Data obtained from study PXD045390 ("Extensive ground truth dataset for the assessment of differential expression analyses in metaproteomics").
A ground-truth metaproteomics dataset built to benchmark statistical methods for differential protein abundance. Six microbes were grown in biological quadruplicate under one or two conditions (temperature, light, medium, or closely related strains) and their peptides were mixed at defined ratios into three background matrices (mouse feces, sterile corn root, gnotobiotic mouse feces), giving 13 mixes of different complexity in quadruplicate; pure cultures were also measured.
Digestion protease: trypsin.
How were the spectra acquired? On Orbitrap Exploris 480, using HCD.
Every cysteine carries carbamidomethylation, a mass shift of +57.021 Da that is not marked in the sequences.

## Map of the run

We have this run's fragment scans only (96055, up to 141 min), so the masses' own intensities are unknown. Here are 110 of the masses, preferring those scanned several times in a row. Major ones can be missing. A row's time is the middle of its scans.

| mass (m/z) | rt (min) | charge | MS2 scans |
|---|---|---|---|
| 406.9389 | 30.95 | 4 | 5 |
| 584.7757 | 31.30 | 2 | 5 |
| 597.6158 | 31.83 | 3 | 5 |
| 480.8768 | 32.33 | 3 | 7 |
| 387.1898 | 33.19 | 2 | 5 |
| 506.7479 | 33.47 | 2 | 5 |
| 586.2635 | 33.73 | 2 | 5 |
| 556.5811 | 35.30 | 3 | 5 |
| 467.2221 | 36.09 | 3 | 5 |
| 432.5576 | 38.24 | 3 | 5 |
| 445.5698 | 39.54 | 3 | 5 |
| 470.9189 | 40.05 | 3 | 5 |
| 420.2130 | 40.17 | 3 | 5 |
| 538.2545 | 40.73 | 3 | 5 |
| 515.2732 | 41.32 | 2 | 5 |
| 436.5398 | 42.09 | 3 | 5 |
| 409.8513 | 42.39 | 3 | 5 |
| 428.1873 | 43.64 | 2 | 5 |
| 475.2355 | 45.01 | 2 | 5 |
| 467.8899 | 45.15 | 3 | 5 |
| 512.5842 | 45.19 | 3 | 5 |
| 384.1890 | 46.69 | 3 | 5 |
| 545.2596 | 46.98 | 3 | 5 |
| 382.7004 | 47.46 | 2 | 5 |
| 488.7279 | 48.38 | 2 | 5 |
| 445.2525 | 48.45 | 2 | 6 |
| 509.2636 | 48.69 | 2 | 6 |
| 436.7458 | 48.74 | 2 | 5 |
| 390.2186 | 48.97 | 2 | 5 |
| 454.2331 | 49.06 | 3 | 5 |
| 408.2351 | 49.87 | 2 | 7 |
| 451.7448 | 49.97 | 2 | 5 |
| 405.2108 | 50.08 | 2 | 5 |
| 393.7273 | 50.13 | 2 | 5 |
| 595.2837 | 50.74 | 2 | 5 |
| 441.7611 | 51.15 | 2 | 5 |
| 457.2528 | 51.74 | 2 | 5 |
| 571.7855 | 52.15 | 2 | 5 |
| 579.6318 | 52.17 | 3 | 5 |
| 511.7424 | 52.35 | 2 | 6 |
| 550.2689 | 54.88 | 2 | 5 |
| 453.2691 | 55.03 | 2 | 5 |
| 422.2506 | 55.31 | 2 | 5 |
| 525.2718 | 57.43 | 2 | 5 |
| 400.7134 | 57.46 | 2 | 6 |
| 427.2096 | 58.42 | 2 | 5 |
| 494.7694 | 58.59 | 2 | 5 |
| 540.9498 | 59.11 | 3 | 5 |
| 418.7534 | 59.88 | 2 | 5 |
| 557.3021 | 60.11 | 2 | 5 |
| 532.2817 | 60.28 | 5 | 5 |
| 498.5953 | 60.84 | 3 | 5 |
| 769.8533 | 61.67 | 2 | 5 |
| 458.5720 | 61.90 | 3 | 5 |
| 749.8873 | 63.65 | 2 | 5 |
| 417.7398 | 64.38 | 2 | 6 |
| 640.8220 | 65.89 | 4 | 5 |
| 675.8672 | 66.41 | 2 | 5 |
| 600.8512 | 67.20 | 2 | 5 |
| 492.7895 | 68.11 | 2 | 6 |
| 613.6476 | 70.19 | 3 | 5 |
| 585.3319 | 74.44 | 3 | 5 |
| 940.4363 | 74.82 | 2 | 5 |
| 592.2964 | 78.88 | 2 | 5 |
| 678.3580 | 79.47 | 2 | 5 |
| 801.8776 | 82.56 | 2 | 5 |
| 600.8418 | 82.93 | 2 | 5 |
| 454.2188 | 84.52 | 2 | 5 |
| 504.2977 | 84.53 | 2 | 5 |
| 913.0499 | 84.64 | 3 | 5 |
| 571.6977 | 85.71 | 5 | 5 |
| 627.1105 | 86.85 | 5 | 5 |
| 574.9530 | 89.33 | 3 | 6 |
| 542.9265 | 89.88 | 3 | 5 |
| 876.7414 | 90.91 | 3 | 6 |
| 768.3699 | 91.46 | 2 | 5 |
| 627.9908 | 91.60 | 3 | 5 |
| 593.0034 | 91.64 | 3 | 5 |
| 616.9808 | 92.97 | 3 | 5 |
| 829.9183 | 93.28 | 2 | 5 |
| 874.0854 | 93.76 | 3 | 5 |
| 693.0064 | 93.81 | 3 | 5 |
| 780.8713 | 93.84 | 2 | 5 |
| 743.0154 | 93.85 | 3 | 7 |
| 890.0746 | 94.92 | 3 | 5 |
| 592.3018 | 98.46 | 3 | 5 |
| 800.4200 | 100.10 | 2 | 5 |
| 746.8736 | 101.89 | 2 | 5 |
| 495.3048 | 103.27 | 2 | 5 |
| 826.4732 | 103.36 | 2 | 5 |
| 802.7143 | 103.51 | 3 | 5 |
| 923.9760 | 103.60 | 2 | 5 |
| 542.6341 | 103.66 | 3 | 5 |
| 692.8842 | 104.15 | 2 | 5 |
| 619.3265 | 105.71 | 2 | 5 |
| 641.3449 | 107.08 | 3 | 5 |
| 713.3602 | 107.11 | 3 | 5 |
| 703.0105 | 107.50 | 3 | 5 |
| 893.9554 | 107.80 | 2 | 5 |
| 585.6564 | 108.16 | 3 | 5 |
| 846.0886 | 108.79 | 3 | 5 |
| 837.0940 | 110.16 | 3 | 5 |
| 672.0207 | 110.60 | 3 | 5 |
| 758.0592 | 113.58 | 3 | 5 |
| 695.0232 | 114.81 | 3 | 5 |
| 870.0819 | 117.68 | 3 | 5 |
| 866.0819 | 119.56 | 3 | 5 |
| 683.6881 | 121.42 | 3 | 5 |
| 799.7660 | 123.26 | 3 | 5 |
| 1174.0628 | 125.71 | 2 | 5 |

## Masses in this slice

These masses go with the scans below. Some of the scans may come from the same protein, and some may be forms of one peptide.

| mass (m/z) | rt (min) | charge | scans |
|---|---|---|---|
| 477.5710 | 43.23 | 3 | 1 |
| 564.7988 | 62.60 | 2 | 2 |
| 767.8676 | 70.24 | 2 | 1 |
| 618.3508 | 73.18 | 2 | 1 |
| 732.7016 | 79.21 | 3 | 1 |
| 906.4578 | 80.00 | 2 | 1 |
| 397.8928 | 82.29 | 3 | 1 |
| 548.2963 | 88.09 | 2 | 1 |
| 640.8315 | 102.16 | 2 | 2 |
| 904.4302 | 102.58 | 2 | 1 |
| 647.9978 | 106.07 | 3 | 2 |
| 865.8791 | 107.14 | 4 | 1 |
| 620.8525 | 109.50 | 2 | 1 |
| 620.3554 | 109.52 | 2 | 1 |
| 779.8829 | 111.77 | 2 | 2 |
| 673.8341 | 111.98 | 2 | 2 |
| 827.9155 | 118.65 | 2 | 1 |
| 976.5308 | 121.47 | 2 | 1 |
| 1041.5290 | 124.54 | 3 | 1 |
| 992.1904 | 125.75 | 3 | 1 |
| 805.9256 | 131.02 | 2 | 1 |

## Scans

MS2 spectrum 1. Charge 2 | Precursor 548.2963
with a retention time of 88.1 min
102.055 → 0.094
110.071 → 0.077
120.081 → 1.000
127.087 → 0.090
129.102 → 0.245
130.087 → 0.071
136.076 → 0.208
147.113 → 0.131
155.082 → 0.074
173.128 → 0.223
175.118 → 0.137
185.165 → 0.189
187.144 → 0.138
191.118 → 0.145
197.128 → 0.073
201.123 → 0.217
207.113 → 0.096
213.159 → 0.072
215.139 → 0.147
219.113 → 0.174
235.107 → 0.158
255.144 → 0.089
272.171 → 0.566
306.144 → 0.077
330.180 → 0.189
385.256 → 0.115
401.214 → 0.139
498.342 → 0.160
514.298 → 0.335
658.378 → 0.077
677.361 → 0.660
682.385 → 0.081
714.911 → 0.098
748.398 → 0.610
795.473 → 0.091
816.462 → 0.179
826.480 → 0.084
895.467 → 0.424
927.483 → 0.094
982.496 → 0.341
Sequence: LSFAYIEPR, probability 99%
Source protein: Transmembrane ABC transporter component (pRL110047, Q1M6Z0, Rhizobium johnstonii)
Fragment annotation:
102.055: immonium E
120.081: immonium F
136.076: immonium Y
173.128: a2
175.118: y1
191.118: internal-FA-CO
201.123: b2
207.113: internal-SF-CO
219.113: internal-FA
235.107: internal-SF
255.144: y2-NH3
272.171: y2
306.144: internal-SFA
330.180: b3-H2O
401.214: y3
514.298: y4
677.361: y5
748.398: y6
895.467: y7
982.496: y8

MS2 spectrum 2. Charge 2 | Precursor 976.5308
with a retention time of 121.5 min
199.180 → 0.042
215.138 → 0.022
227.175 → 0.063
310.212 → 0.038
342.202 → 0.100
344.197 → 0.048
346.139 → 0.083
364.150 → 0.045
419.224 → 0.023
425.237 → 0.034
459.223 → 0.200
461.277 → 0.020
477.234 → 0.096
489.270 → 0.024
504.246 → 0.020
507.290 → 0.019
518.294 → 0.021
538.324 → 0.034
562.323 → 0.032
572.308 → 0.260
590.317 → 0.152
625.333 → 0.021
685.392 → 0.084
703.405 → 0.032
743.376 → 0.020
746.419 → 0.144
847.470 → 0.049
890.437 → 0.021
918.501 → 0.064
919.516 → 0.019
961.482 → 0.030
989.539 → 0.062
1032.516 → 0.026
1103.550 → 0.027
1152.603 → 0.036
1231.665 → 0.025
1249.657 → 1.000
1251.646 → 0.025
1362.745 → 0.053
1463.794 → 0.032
Sequence: IIDFTIPYAATPAAFAAAK, probability 99%
Source protein: Substrate-binding component of ABC transporter (pRL110211, Q1M6H5, Rhizobium johnstonii)
Fragment annotation:
199.180: a2
215.138: internal-TI
227.175: b2
342.202: b3
346.139: internal-DFT-H2O
364.150: internal-DFT
461.277: a4
477.234: internal-IDFT
489.270: b4
504.246: internal-PYAAT
507.290: y5
562.323: a5
572.308: b5-H2O
590.317: b5
625.333: y13^2
685.392: b6-H2O
703.405: b6
746.419: y8
847.470: y9
918.501: y10
989.539: y11
1152.603: y12
1249.657: y13
1362.745: y14
1463.794: y15

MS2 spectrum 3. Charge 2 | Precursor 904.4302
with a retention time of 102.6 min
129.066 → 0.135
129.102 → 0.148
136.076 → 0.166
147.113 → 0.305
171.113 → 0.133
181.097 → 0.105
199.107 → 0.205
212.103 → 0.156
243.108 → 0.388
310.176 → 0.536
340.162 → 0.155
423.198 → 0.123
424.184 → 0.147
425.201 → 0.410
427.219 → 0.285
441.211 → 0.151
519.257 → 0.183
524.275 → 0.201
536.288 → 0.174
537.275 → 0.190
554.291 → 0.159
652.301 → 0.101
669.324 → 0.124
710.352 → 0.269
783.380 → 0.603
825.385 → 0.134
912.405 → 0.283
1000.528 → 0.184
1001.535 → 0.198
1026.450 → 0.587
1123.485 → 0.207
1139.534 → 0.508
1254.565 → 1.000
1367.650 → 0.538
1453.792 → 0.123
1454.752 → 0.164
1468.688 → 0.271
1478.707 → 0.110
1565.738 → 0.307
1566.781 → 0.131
Sequence: AGNPTLDLNSDWVDYK, probability 99%
Source protein: Transmembrane ABC transporter component (pRL110047, Q1M6Z0, Rhizobium johnstonii)
Fragment annotation:
129.066: b2
129.102: y1-H2O
136.076: immonium Y
147.113: y1
171.113: internal-PT-CO
181.097: internal-PT-H2O
199.107: internal-PT
212.103: internal-NP
243.108: b3
310.176: y2
340.162: b4
423.198: b5-H2O
424.184: b5-NH3
425.201: y3
427.219: internal-PTLD
441.211: b5
524.275: y4
536.288: b6-H2O
537.275: b6-NH3
554.291: b6
652.301: b7-NH3
669.324: b7
710.352: y5
783.380: y13^2
825.385: y6
912.405: y7
1026.450: y8
1139.534: y9
1254.565: y10
1367.650: y11
1468.688: y12
1565.738: y13

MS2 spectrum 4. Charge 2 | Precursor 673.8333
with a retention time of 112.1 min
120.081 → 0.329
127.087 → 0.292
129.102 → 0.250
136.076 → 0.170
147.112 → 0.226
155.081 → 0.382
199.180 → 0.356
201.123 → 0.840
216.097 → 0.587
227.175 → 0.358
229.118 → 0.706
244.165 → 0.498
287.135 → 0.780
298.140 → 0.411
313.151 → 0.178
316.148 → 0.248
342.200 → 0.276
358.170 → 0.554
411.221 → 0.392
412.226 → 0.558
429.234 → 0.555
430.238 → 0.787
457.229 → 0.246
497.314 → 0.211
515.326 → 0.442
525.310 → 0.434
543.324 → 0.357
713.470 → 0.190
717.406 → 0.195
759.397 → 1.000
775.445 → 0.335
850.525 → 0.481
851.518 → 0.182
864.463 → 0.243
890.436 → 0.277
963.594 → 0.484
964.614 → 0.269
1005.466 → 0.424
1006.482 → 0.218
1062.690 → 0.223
Sequence: DLLDMPESITGR, probability 90%
Source protein: Transmembrane ABC transporter component (pRL110047, Q1M6Z0, Rhizobium johnstonii)
Fragment annotation:
201.123: a2
229.118: b2
342.200: b3
429.234: a4
457.229: b4
759.397: y7
890.436: y8
1005.466: y9

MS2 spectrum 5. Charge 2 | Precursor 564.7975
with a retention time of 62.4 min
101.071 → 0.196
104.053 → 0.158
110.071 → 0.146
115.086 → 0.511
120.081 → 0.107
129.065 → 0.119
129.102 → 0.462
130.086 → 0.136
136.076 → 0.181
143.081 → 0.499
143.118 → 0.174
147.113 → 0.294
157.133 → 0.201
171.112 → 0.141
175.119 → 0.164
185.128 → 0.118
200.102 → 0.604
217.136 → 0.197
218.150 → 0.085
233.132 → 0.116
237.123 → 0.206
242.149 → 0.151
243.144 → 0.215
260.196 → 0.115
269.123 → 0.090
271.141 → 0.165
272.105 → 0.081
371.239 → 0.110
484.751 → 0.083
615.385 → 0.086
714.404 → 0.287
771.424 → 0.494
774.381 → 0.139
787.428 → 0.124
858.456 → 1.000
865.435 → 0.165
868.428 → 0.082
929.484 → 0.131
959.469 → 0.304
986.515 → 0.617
Sequence: AAGASGPEDILK, probability 50%; alternatively AAGASGPEDLLK, probability 50%
I/L variants: identical fragment masses.
Source protein: Transmembrane ABC transporter component (pRL110047, Q1M6Z0, Rhizobium johnstonii)
Fragment annotation (top candidate):
101.071: internal-AG-CO
115.086: a2
129.065: internal-AG
129.102: y1-H2O
130.086: y1-NH3
143.081: b2
147.113: y1
200.102: b3
243.144: a4
260.196: y2
271.141: b4
484.751: y10-H2O^2
714.404: y6
771.424: y7
858.456: y8
986.515: y10

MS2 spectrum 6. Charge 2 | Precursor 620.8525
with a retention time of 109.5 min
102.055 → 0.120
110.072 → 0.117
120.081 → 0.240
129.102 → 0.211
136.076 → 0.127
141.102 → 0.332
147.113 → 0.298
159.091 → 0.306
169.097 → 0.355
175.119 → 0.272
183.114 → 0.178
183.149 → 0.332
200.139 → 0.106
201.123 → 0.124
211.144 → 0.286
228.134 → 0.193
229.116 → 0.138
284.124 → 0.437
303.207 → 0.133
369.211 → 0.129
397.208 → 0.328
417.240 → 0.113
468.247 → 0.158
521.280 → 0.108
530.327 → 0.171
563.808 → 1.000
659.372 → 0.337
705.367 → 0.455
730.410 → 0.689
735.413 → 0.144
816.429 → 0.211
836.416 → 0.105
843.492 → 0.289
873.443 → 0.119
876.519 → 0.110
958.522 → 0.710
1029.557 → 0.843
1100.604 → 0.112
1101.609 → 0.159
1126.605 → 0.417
Sequence: IPADLAELIER selected as M+1, probability 99%
Source protein: Transmembrane ABC transporter component (pRL110047, Q1M6Z0, Rhizobium johnstonii)
Fragment annotation:
102.055: immonium E
141.102: internal-PA-CO
169.097: internal-PA
175.119: y1
183.149: a2
201.123: internal-DL-CO
211.144: b2
229.116: internal-DL
284.124: internal-PAD
369.211: a4
397.208: b4
417.240: y3
468.247: internal-PADLA
530.327: y4
563.808: y10^2
659.372: y5
730.410: y6
843.492: y7
958.522: y8
1029.557: y9
1126.605: y10

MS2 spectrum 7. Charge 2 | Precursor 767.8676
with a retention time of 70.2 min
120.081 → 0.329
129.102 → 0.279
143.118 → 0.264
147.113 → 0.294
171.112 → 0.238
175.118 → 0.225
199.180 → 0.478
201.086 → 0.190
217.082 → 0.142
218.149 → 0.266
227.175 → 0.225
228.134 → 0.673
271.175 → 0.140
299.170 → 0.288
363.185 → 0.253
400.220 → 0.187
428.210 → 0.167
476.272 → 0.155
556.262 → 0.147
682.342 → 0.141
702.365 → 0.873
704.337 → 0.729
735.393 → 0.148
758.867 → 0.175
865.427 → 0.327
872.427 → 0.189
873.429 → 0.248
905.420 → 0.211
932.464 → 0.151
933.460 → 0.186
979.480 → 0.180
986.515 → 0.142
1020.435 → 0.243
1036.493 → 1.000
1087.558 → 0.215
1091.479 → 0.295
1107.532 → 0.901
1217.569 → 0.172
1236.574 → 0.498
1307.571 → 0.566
Sequence: GGLAEAGNYPELSEK, probability 90%
Source protein: Transmembrane ABC transporter component (pRL110047, Q1M6Z0, Rhizobium johnstonii)
Fragment annotation:
129.102: y1-H2O
143.118: internal-GL-CO
147.113: y1
171.112: internal-GL
201.086: internal-AE
217.082: internal-SE
228.134: b3
271.175: a4
299.170: b4
363.185: y3
400.220: a5
428.210: b5
476.272: y4
556.262: b7
702.365: y6
758.867: prec-H2O^2
865.427: y7
979.480: y8
1036.493: y9
1107.532: y10
1236.574: y11

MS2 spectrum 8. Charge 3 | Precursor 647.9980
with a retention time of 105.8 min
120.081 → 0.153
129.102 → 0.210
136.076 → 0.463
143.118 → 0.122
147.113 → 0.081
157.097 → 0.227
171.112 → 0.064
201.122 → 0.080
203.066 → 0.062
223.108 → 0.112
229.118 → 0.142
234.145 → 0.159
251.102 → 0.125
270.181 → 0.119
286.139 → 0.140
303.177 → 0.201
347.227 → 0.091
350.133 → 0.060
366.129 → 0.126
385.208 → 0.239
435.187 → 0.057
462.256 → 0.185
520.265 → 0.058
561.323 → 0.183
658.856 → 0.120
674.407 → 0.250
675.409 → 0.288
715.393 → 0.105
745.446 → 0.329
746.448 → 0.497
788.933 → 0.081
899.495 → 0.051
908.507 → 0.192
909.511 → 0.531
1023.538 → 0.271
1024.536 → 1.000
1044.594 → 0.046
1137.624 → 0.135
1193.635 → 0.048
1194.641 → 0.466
Sequence: SDYFIFNRPLSALDQR, probability 90%
Source protein: Transmembrane ABC transporter component (pRL110047, Q1M6Z0, Rhizobium johnstonii)
Fragment annotation:
120.081: immonium F
136.076: immonium Y
203.066: b2
303.177: y2
366.129: b3
658.856: y11^2
715.393: y12^2
788.933: y13^2
899.495: y8
Another precursor seems to contribute: VGIDYALVDLSK, charge 2, m/z 646.86; its peaks: y1 147.113, b2 157.097, y2 234.145, b3 270.181, y3 347.227, b4 385.208, y4 462.256, y5 561.323, y6 674.407, y7 745.446, y8 908.507, y9 1023.538, y11 1193.635

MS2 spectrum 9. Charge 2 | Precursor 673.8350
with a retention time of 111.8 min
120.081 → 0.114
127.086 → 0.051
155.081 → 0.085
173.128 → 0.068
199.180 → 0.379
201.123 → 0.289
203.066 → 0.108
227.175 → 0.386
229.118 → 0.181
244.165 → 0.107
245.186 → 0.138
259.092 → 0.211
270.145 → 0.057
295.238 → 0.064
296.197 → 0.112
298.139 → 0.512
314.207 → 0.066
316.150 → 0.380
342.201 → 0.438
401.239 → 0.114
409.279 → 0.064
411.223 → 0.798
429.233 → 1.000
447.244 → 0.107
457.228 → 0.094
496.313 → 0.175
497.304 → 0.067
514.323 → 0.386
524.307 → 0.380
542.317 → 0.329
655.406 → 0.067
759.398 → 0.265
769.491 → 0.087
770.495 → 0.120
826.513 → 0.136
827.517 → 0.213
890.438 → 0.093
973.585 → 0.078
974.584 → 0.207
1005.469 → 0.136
The same precursor as scan 4 and at about the same time. Recurring here: that scan's b2, b3, b4, y7, y8 and y9.
Sequence: DLLDMPESITGR, probability 90%
Source protein: Transmembrane ABC transporter component (pRL110047, Q1M6Z0, Rhizobium johnstonii)
Fragment annotation:
201.123: a2
229.118: b2
314.207: a3
342.201: b3
429.233: a4
457.228: b4
759.398: y7
890.438: y8
1005.469: y9

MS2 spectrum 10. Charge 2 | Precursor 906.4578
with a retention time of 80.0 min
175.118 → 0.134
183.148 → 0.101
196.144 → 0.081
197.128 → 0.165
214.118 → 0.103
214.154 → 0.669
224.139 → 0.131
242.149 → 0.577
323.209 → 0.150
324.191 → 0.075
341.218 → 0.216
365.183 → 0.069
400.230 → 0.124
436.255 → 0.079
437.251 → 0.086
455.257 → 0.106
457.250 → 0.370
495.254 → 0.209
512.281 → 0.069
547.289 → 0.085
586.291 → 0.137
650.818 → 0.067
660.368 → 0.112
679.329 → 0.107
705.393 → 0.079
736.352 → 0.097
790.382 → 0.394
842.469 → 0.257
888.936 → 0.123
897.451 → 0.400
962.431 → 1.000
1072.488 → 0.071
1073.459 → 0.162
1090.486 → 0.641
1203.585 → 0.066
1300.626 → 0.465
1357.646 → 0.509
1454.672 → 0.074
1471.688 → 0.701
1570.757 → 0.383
Sequence: QIVNGPIQGDGFEGPGAR, probability 99%
Source protein: Transmembrane ABC transporter component (pRL110047, Q1M6Z0, Rhizobium johnstonii)
Fragment annotation:
175.118: y1
214.118: internal-VN
214.154: a2
224.139: b2-H2O
242.149: b2
323.209: b3-H2O
324.191: b3-NH3
341.218: b3
400.230: y4
437.251: b4-H2O
455.257: b4
457.250: y5
495.254: b5-NH3
512.281: b5
586.291: y6
650.818: y13^2
679.329: y14^2
705.393: b7-NH3
736.352: y15^2
790.382: y8
897.451: prec-H2O^2
962.431: y10
1072.488: y11-H2O
1073.459: y11-NH3
1090.486: y11
1300.626: y13
1357.646: y14
1454.672: y15-NH3
1471.688: y15
1570.757: y16

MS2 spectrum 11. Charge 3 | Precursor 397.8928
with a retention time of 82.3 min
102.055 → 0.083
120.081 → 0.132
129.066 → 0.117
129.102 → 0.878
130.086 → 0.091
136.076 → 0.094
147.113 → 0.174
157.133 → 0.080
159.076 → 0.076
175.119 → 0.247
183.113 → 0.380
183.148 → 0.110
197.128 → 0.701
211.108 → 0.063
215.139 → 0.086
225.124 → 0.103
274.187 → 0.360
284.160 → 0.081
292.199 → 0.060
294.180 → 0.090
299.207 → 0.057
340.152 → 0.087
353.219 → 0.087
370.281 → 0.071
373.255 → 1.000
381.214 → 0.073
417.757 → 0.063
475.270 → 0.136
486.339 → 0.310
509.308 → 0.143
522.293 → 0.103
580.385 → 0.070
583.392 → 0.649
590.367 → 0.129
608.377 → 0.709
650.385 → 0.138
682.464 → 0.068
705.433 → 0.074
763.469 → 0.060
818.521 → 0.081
Sequence: EIDALKEVFK, probability 99%
Source protein: Substrate-binding component of ABC transporter (pRL110211, Q1M6H5, Rhizobium johnstonii)
Fragment annotation:
102.055: a1
120.081: immonium F
129.102: y1-H2O
130.086: y1-NH3
147.113: y1
197.128: y3^2
215.139: a2
225.124: b2-H2O
294.180: y2
340.152: b3-H2O
417.757: y7^2
475.270: y8^2
522.293: y4
650.385: y5
763.469: y6

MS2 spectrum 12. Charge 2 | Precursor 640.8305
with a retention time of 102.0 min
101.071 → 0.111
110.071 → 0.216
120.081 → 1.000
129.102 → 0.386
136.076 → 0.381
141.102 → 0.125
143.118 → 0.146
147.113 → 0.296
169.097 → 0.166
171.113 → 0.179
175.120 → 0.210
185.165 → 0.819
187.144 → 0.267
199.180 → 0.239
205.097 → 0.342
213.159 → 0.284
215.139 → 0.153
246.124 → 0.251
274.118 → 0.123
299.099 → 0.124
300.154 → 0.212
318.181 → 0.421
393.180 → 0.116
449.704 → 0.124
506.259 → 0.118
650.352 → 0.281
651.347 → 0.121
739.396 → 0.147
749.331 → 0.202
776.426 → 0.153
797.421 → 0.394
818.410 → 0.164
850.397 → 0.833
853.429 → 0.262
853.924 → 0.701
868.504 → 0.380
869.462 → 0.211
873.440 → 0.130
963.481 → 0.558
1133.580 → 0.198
Sequence: FGLLTNELMDK, probability 99%
Source protein: Transmembrane ABC transporter component (pRL110047, Q1M6Z0, Rhizobium johnstonii)
Fragment annotation:
120.081: immonium F
129.102: y1-H2O
147.113: y1
205.097: b2
318.181: b3
393.180: y3
506.259: y4
850.397: y7
963.481: y8
1133.580: y10

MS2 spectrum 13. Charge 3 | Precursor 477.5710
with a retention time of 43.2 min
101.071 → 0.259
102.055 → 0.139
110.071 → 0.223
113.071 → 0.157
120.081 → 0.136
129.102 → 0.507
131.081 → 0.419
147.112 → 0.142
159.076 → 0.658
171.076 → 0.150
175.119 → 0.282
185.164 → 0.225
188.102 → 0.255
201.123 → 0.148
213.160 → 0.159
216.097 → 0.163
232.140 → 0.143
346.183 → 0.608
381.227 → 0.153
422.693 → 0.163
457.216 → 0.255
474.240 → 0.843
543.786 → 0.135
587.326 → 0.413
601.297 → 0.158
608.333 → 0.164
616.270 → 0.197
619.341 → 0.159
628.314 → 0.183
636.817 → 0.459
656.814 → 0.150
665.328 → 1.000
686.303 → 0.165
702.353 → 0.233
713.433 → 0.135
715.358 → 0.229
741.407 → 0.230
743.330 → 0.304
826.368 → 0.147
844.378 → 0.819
Sequence: TGADRDLDLQNGR, probability 99%
Source protein: Substrate-binding component of ABC transporter (pRL110211, Q1M6H5, Rhizobium johnstonii)
Fragment annotation:
101.071: immonium Q
131.081: a2
159.076: b2
175.119: y1
232.140: y2
346.183: y3
422.693: b8^2
457.216: y4-NH3
474.240: y4
543.786: y9^2
587.326: y5
601.297: y10^2
616.270: b6
636.817: y11^2
656.814: y12-NH3^2
665.328: y12^2
702.353: y6
826.368: b8-H2O
844.378: b8

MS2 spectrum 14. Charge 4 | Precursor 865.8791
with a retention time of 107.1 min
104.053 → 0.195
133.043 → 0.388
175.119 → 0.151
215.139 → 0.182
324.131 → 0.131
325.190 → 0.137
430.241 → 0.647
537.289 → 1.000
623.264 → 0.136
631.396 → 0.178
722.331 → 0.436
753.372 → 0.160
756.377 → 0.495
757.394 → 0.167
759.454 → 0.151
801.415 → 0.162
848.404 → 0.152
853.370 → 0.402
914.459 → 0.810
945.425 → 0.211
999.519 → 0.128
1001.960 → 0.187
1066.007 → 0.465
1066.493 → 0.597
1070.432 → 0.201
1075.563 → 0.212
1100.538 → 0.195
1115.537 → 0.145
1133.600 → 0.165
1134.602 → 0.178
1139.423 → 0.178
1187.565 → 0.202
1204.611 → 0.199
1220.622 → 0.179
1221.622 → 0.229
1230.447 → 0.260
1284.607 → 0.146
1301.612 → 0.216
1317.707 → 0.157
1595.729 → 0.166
Sequence: no peptide assigned
Some peaks fit a peptide that may have been co-isolated: DAHPMAVMCGCVGALSAFYHDSTDITDPHQR, charge 4, m/z 865.63; its peaks: y1 175.119, b3 324.131, y4 537.289, b6 623.264, b7 722.331, b8 853.370, b11 1230.447

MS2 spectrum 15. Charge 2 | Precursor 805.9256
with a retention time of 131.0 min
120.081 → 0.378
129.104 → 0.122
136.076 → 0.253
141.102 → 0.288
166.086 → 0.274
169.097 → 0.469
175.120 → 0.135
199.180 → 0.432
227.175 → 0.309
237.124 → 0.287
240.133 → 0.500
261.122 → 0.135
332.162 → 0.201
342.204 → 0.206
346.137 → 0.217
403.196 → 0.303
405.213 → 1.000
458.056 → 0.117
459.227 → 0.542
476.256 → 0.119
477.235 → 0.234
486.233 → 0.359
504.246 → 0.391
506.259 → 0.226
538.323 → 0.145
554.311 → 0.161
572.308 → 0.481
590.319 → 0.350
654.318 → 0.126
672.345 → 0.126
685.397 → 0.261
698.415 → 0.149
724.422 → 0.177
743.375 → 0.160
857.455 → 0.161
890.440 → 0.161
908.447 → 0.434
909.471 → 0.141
Compared with scan 2, the neutral mass is about 341.21 Da lighter. Recurring here: scan 2's b2, b3 and b5. Moved by the same mass: scan 2's y8 to 405.213 (y4 here), y9 to 506.259 (y5 here), y13 to 908.447 (y9 here).
Sequence: IIDFTIPYAATPAAF, probability 99%
Source protein: Substrate-binding component of ABC transporter (pRL110211, Q1M6H5, Rhizobium johnstonii)
Fragment annotation:
120.081: immonium F
136.076: immonium Y
141.102: internal-PA-CO
166.086: y1
169.097: internal-PA
199.180: a2
227.175: b2
237.124: y2
240.133: internal-PAA
261.122: internal-PY
332.162: internal-PYA
342.204: b3
403.196: internal-PYAA
405.213: y4
477.235: internal-IDFT
504.246: internal-PYAAT
506.259: y5
572.308: b5-H2O
590.319: b5
685.397: b6-H2O
890.440: y9-H2O
908.447: y9

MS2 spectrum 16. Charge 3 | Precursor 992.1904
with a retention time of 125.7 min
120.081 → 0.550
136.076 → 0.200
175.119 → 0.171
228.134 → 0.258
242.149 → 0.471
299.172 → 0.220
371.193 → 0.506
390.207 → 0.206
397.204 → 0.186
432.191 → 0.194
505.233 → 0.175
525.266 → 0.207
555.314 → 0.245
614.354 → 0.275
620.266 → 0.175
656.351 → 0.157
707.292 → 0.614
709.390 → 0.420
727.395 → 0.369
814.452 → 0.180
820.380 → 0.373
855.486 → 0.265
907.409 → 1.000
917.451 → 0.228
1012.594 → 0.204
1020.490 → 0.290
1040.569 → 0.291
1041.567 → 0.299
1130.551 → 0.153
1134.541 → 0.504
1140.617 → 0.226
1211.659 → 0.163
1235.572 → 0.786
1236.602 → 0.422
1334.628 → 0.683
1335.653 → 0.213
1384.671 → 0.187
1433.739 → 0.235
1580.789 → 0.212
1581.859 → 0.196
Sequence: IQELATAPVGALTGAFVVTNLSLSDDSGAR selected as M+1, probability 99%
Source protein: Transmembrane ABC transporter component (pRL110047, Q1M6Z0, Rhizobium johnstonii)
Fragment annotation:
120.081: immonium F
175.119: y1
228.134: internal-NL
242.149: b2
371.193: b3
390.207: y4
505.233: y5
555.314: b5
620.266: y6
656.351: b6
707.292: y7
709.390: b7-H2O
727.395: b7
820.380: y8
907.409: y9
1020.490: y10
1134.541: y11
1235.572: y12
1334.628: y13
1433.739: y14
1580.789: y15

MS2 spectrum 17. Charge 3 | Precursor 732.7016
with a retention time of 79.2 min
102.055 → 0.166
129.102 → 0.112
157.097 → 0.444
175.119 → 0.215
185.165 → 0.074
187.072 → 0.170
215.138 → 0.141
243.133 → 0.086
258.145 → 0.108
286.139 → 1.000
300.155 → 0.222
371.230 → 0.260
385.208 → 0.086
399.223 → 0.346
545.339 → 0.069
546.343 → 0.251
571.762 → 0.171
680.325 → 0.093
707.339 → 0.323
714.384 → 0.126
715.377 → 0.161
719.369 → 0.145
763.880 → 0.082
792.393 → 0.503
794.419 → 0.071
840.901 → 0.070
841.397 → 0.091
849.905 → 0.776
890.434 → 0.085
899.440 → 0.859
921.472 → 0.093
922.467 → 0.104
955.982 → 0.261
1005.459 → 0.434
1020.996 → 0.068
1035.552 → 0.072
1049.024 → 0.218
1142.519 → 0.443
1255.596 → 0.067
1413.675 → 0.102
Sequence: VGEIVDGIGTIHGNDTSNLER, probability 99%
Source protein: Transmembrane ABC transporter component (pRL110047, Q1M6Z0, Rhizobium johnstonii)
Fragment annotation:
102.055: immonium E
129.102: a2
157.097: b2
175.119: y1
187.072: internal-GE
215.138: internal-TI
243.133: internal-EI
258.145: a3
286.139: b3
300.155: internal-GEI
371.230: a4
385.208: internal-IVDG
399.223: b4
571.762: y10^2
707.339: y13^2
719.369: y6
763.880: y14^2
792.393: y15^2
840.901: y16-H2O^2
841.397: y16-NH3^2
849.905: y16^2
890.434: b18^2
899.440: y17^2
955.982: y18^2
1005.459: y9
1142.519: y10
1255.596: y11
1413.675: y13

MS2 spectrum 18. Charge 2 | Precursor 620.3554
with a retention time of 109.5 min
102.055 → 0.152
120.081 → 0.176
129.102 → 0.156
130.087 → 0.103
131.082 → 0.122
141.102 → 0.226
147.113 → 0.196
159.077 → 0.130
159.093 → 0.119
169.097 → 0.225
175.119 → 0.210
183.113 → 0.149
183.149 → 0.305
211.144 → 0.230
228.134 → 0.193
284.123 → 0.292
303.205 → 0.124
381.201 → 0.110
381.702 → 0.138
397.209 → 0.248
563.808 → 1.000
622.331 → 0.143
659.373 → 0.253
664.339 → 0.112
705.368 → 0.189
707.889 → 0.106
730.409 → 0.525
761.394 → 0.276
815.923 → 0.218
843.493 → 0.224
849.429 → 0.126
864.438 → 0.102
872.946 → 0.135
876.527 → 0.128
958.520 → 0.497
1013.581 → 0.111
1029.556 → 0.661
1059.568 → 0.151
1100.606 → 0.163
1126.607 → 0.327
Sequence: IPADLAELIER, probability 90%
Source protein: Transmembrane ABC transporter component (pRL110047, Q1M6Z0, Rhizobium johnstonii)
Fragment annotation:
102.055: immonium E
141.102: internal-PA-CO
169.097: internal-PA
175.119: y1
183.149: a2
211.144: b2
284.123: internal-PAD
397.209: b4
563.808: y10^2
659.373: y5
730.409: y6
843.493: y7
958.520: y8
1029.556: y9
1126.607: y10

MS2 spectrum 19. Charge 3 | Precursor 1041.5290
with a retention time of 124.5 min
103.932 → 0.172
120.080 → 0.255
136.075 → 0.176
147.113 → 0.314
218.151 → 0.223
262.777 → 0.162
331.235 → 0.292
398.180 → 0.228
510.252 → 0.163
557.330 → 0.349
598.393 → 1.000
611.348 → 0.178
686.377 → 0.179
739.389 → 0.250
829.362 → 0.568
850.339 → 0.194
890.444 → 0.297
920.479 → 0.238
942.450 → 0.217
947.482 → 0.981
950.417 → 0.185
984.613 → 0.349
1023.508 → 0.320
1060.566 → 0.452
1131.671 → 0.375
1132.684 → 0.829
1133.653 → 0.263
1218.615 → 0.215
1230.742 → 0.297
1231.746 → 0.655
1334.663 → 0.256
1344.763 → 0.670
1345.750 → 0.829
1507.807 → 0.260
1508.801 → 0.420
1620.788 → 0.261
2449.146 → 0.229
Sequence: ATITLEGAYAPWNLTNADGTLGGFEPELAK selected as M+2, probability 70%; alternatively ATITLEGAYAPWNLTN(deam)ADGTLGGFEPELAK selected as M+1, probability 20%; alternatively none of these, probability 10%
A deamidated peptide is hard to tell from a heavier isotope of the unmodified one.
Source protein: Substrate-binding component of ABC transporter (pRL110211, Q1M6H5, Rhizobium johnstonii)
Fragment annotation (top candidate):
120.080: immonium F
136.075: immonium Y
147.113: y1
218.151: y2
331.235: y3
398.180: internal-PWN
557.330: y5
611.348: b6-H2O
686.377: b7
739.389: b8-H2O
890.444: y8
920.479: b9
947.482: y9
1060.566: y10
1218.615: y12

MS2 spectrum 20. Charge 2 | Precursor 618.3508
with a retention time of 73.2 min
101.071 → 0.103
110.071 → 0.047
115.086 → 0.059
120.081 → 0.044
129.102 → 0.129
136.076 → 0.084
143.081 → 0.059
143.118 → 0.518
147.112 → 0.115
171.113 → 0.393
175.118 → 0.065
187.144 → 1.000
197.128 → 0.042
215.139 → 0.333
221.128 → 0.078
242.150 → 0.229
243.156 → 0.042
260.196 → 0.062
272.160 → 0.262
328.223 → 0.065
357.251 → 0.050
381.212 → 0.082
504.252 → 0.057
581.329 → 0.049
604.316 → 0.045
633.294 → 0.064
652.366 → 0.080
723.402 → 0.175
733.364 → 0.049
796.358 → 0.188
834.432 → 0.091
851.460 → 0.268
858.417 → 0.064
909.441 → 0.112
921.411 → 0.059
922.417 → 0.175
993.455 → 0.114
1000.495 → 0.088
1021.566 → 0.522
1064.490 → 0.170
Sequence: TIGIQAATVYAK, probability 99%
Source protein: Substrate-binding component of ABC transporter (pRL110211, Q1M6H5, Rhizobium johnstonii)
Fragment annotation:
101.071: immonium Q
115.086: internal-AA-CO
129.102: y1-H2O
136.076: immonium Y
143.081: internal-AA
143.118: internal-IG-CO
147.112: y1
171.113: internal-IG
187.144: a2
197.128: b2-H2O
215.139: b2
242.150: internal-IQ
272.160: b3
381.212: y3
581.329: y5
652.366: y6
723.402: y7
834.432: y8-NH3
851.460: y8
1021.566: y10

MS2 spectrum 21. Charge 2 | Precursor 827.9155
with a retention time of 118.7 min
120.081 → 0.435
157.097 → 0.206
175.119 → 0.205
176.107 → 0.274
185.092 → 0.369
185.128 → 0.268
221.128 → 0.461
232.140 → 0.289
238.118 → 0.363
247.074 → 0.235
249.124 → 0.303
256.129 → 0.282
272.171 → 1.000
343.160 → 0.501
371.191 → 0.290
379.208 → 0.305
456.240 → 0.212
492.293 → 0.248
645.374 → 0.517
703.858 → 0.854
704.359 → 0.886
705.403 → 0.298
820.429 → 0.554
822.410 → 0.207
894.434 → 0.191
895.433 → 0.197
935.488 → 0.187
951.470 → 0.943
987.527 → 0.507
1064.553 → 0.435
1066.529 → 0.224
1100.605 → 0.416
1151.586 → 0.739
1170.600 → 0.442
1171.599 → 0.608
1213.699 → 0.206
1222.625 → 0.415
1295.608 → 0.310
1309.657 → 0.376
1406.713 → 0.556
Sequence: FTPSASLMDNVLFGR, probability 99%
Source protein: Transmembrane ABC transporter component (pRL110047, Q1M6Z0, Rhizobium johnstonii)
Fragment annotation:
120.081: immonium F
157.097: internal-PS-CO
175.119: y1
185.092: internal-PS
221.128: a2
232.140: y2
238.118: internal-PSA-H2O
247.074: internal-MD
249.124: b2
256.129: internal-PSA
379.208: y3
492.293: y4
703.858: y13^2
704.359: b7
705.403: y6
820.429: y7
951.470: y8
1064.553: y9
1151.586: y10
1222.625: y11
1309.657: y12
1406.713: y13
Another precursor seems to contribute: AVGDVLIDQVPLM(ox)LR, charge 2, m/z 827.96; its peaks: b4 343.160, y5 645.374, y8 987.527, y9 1100.605, y10 1213.699

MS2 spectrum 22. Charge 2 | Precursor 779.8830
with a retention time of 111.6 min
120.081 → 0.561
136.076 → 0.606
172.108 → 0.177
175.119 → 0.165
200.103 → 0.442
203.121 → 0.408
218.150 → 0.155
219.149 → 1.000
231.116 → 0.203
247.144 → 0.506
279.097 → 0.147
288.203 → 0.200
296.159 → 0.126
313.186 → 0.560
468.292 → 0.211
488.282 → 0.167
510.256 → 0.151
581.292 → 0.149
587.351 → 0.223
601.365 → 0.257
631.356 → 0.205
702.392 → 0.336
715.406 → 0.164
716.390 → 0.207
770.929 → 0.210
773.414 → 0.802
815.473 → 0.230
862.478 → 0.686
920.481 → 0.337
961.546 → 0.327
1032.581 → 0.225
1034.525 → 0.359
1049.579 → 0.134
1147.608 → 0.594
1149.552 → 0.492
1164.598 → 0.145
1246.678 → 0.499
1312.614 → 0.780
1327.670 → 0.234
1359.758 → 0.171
Sequence: FVYDNFGDIAEIR, probability 99%
Source protein: Substrate-binding component of ABC transporter (pRL110211, Q1M6H5, Rhizobium johnstonii)
Fragment annotation:
120.081: immonium F
136.076: immonium Y
175.119: y1
219.149: a2
247.144: b2
279.097: internal-YD
288.203: y2
488.282: y4
601.365: y5
716.390: y6
773.414: y7
920.481: y8
1034.525: y9
1149.552: y10
1312.614: y11
Another precursor seems to contribute: QAIVDAVFQGAAAVAK, charge 2, m/z 779.93; its peaks: b2 200.103, y2 218.150, b3 313.186, y7 587.351, y8 715.406, y9 862.478, y10 961.546, y11 1032.581, y12 1147.608, y13 1246.678, y14 1359.758

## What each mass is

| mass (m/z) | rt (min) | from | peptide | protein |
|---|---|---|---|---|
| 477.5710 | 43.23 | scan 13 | TGADRDLDLQNGR | Substrate-binding component of ABC transporter (Q1M6H5) |
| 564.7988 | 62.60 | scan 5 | AAGASGPEDILK (I or L uncertain) | Transmembrane ABC transporter component (Q1M6Z0) |
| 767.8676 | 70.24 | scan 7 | GGLAEAGNYPELSEK | Transmembrane ABC transporter component (Q1M6Z0) |
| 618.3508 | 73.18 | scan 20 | TIGIQAATVYAK | Substrate-binding component of ABC transporter (Q1M6H5) |
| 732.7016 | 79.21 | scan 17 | VGEIVDGIGTIHGNDTSNLER | Transmembrane ABC transporter component (Q1M6Z0) |
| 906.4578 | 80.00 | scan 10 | QIVNGPIQGDGFEGPGAR | Transmembrane ABC transporter component (Q1M6Z0) |
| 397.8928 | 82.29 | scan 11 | EIDALKEVFK | Substrate-binding component of ABC transporter (Q1M6H5) |
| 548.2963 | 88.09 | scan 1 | LSFAYIEPR | Transmembrane ABC transporter component (Q1M6Z0) |
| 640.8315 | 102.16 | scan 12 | FGLLTNELMDK | Transmembrane ABC transporter component (Q1M6Z0) |
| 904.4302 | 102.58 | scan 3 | AGNPTLDLNSDWVDYK | Transmembrane ABC transporter component (Q1M6Z0) |
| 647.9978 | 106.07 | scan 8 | SDYFIFNRPLSALDQR | Transmembrane ABC transporter component (Q1M6Z0) |
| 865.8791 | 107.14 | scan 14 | unknown | - |
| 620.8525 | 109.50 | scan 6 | IPADLAELIER selected as M+1 | Transmembrane ABC transporter component (Q1M6Z0) |
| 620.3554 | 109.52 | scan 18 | IPADLAELIER | Transmembrane ABC transporter component (Q1M6Z0) |
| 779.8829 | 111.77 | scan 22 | FVYDNFGDIAEIR | Substrate-binding component of ABC transporter (Q1M6H5) |
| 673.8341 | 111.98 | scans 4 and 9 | DLLDMPESITGR | Transmembrane ABC transporter component (Q1M6Z0) |
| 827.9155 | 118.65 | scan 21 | FTPSASLMDNVLFGR | Transmembrane ABC transporter component (Q1M6Z0) |
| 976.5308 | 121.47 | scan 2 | IIDFTIPYAATPAAFAAAK | Substrate-binding component of ABC transporter (Q1M6H5) |
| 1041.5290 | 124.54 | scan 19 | ATITLEGAYAPWNLTNADGTLGGFEPELAK selected as M+2 (uncertain) | Substrate-binding component of ABC transporter (Q1M6H5) |
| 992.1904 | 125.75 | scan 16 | IQELATAPVGALTGAFVVTNLSLSDDSGAR selected as M+1 | Transmembrane ABC transporter component (Q1M6Z0) |
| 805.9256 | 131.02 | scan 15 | IIDFTIPYAATPAAF | Substrate-binding component of ABC transporter (Q1M6H5) |

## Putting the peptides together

- Scans 1, 3, 4, 5, 6, 7, 8, 9, 10, 12, 16, 17, 18 and 21: 12 peptides of Transmembrane ABC transporter component (pRL110047, Q1M6Z0, Rhizobium johnstonii). These scans cover residues 40-57, 230-250, 355-384, 433-444, 496-523, 696-704, 707-717, 729-739, 745-759, 822-837 and 881-895 of its 904 residues.
- Scans 2, 11, 13, 15, 19, 20 and 22: 7 peptides of Substrate-binding component of ABC transporter (pRL110211, Q1M6H5, Rhizobium johnstonii). These scans cover residues 29-58, 103-121, 146-155, 158-182 and 186-198 of its 280 residues.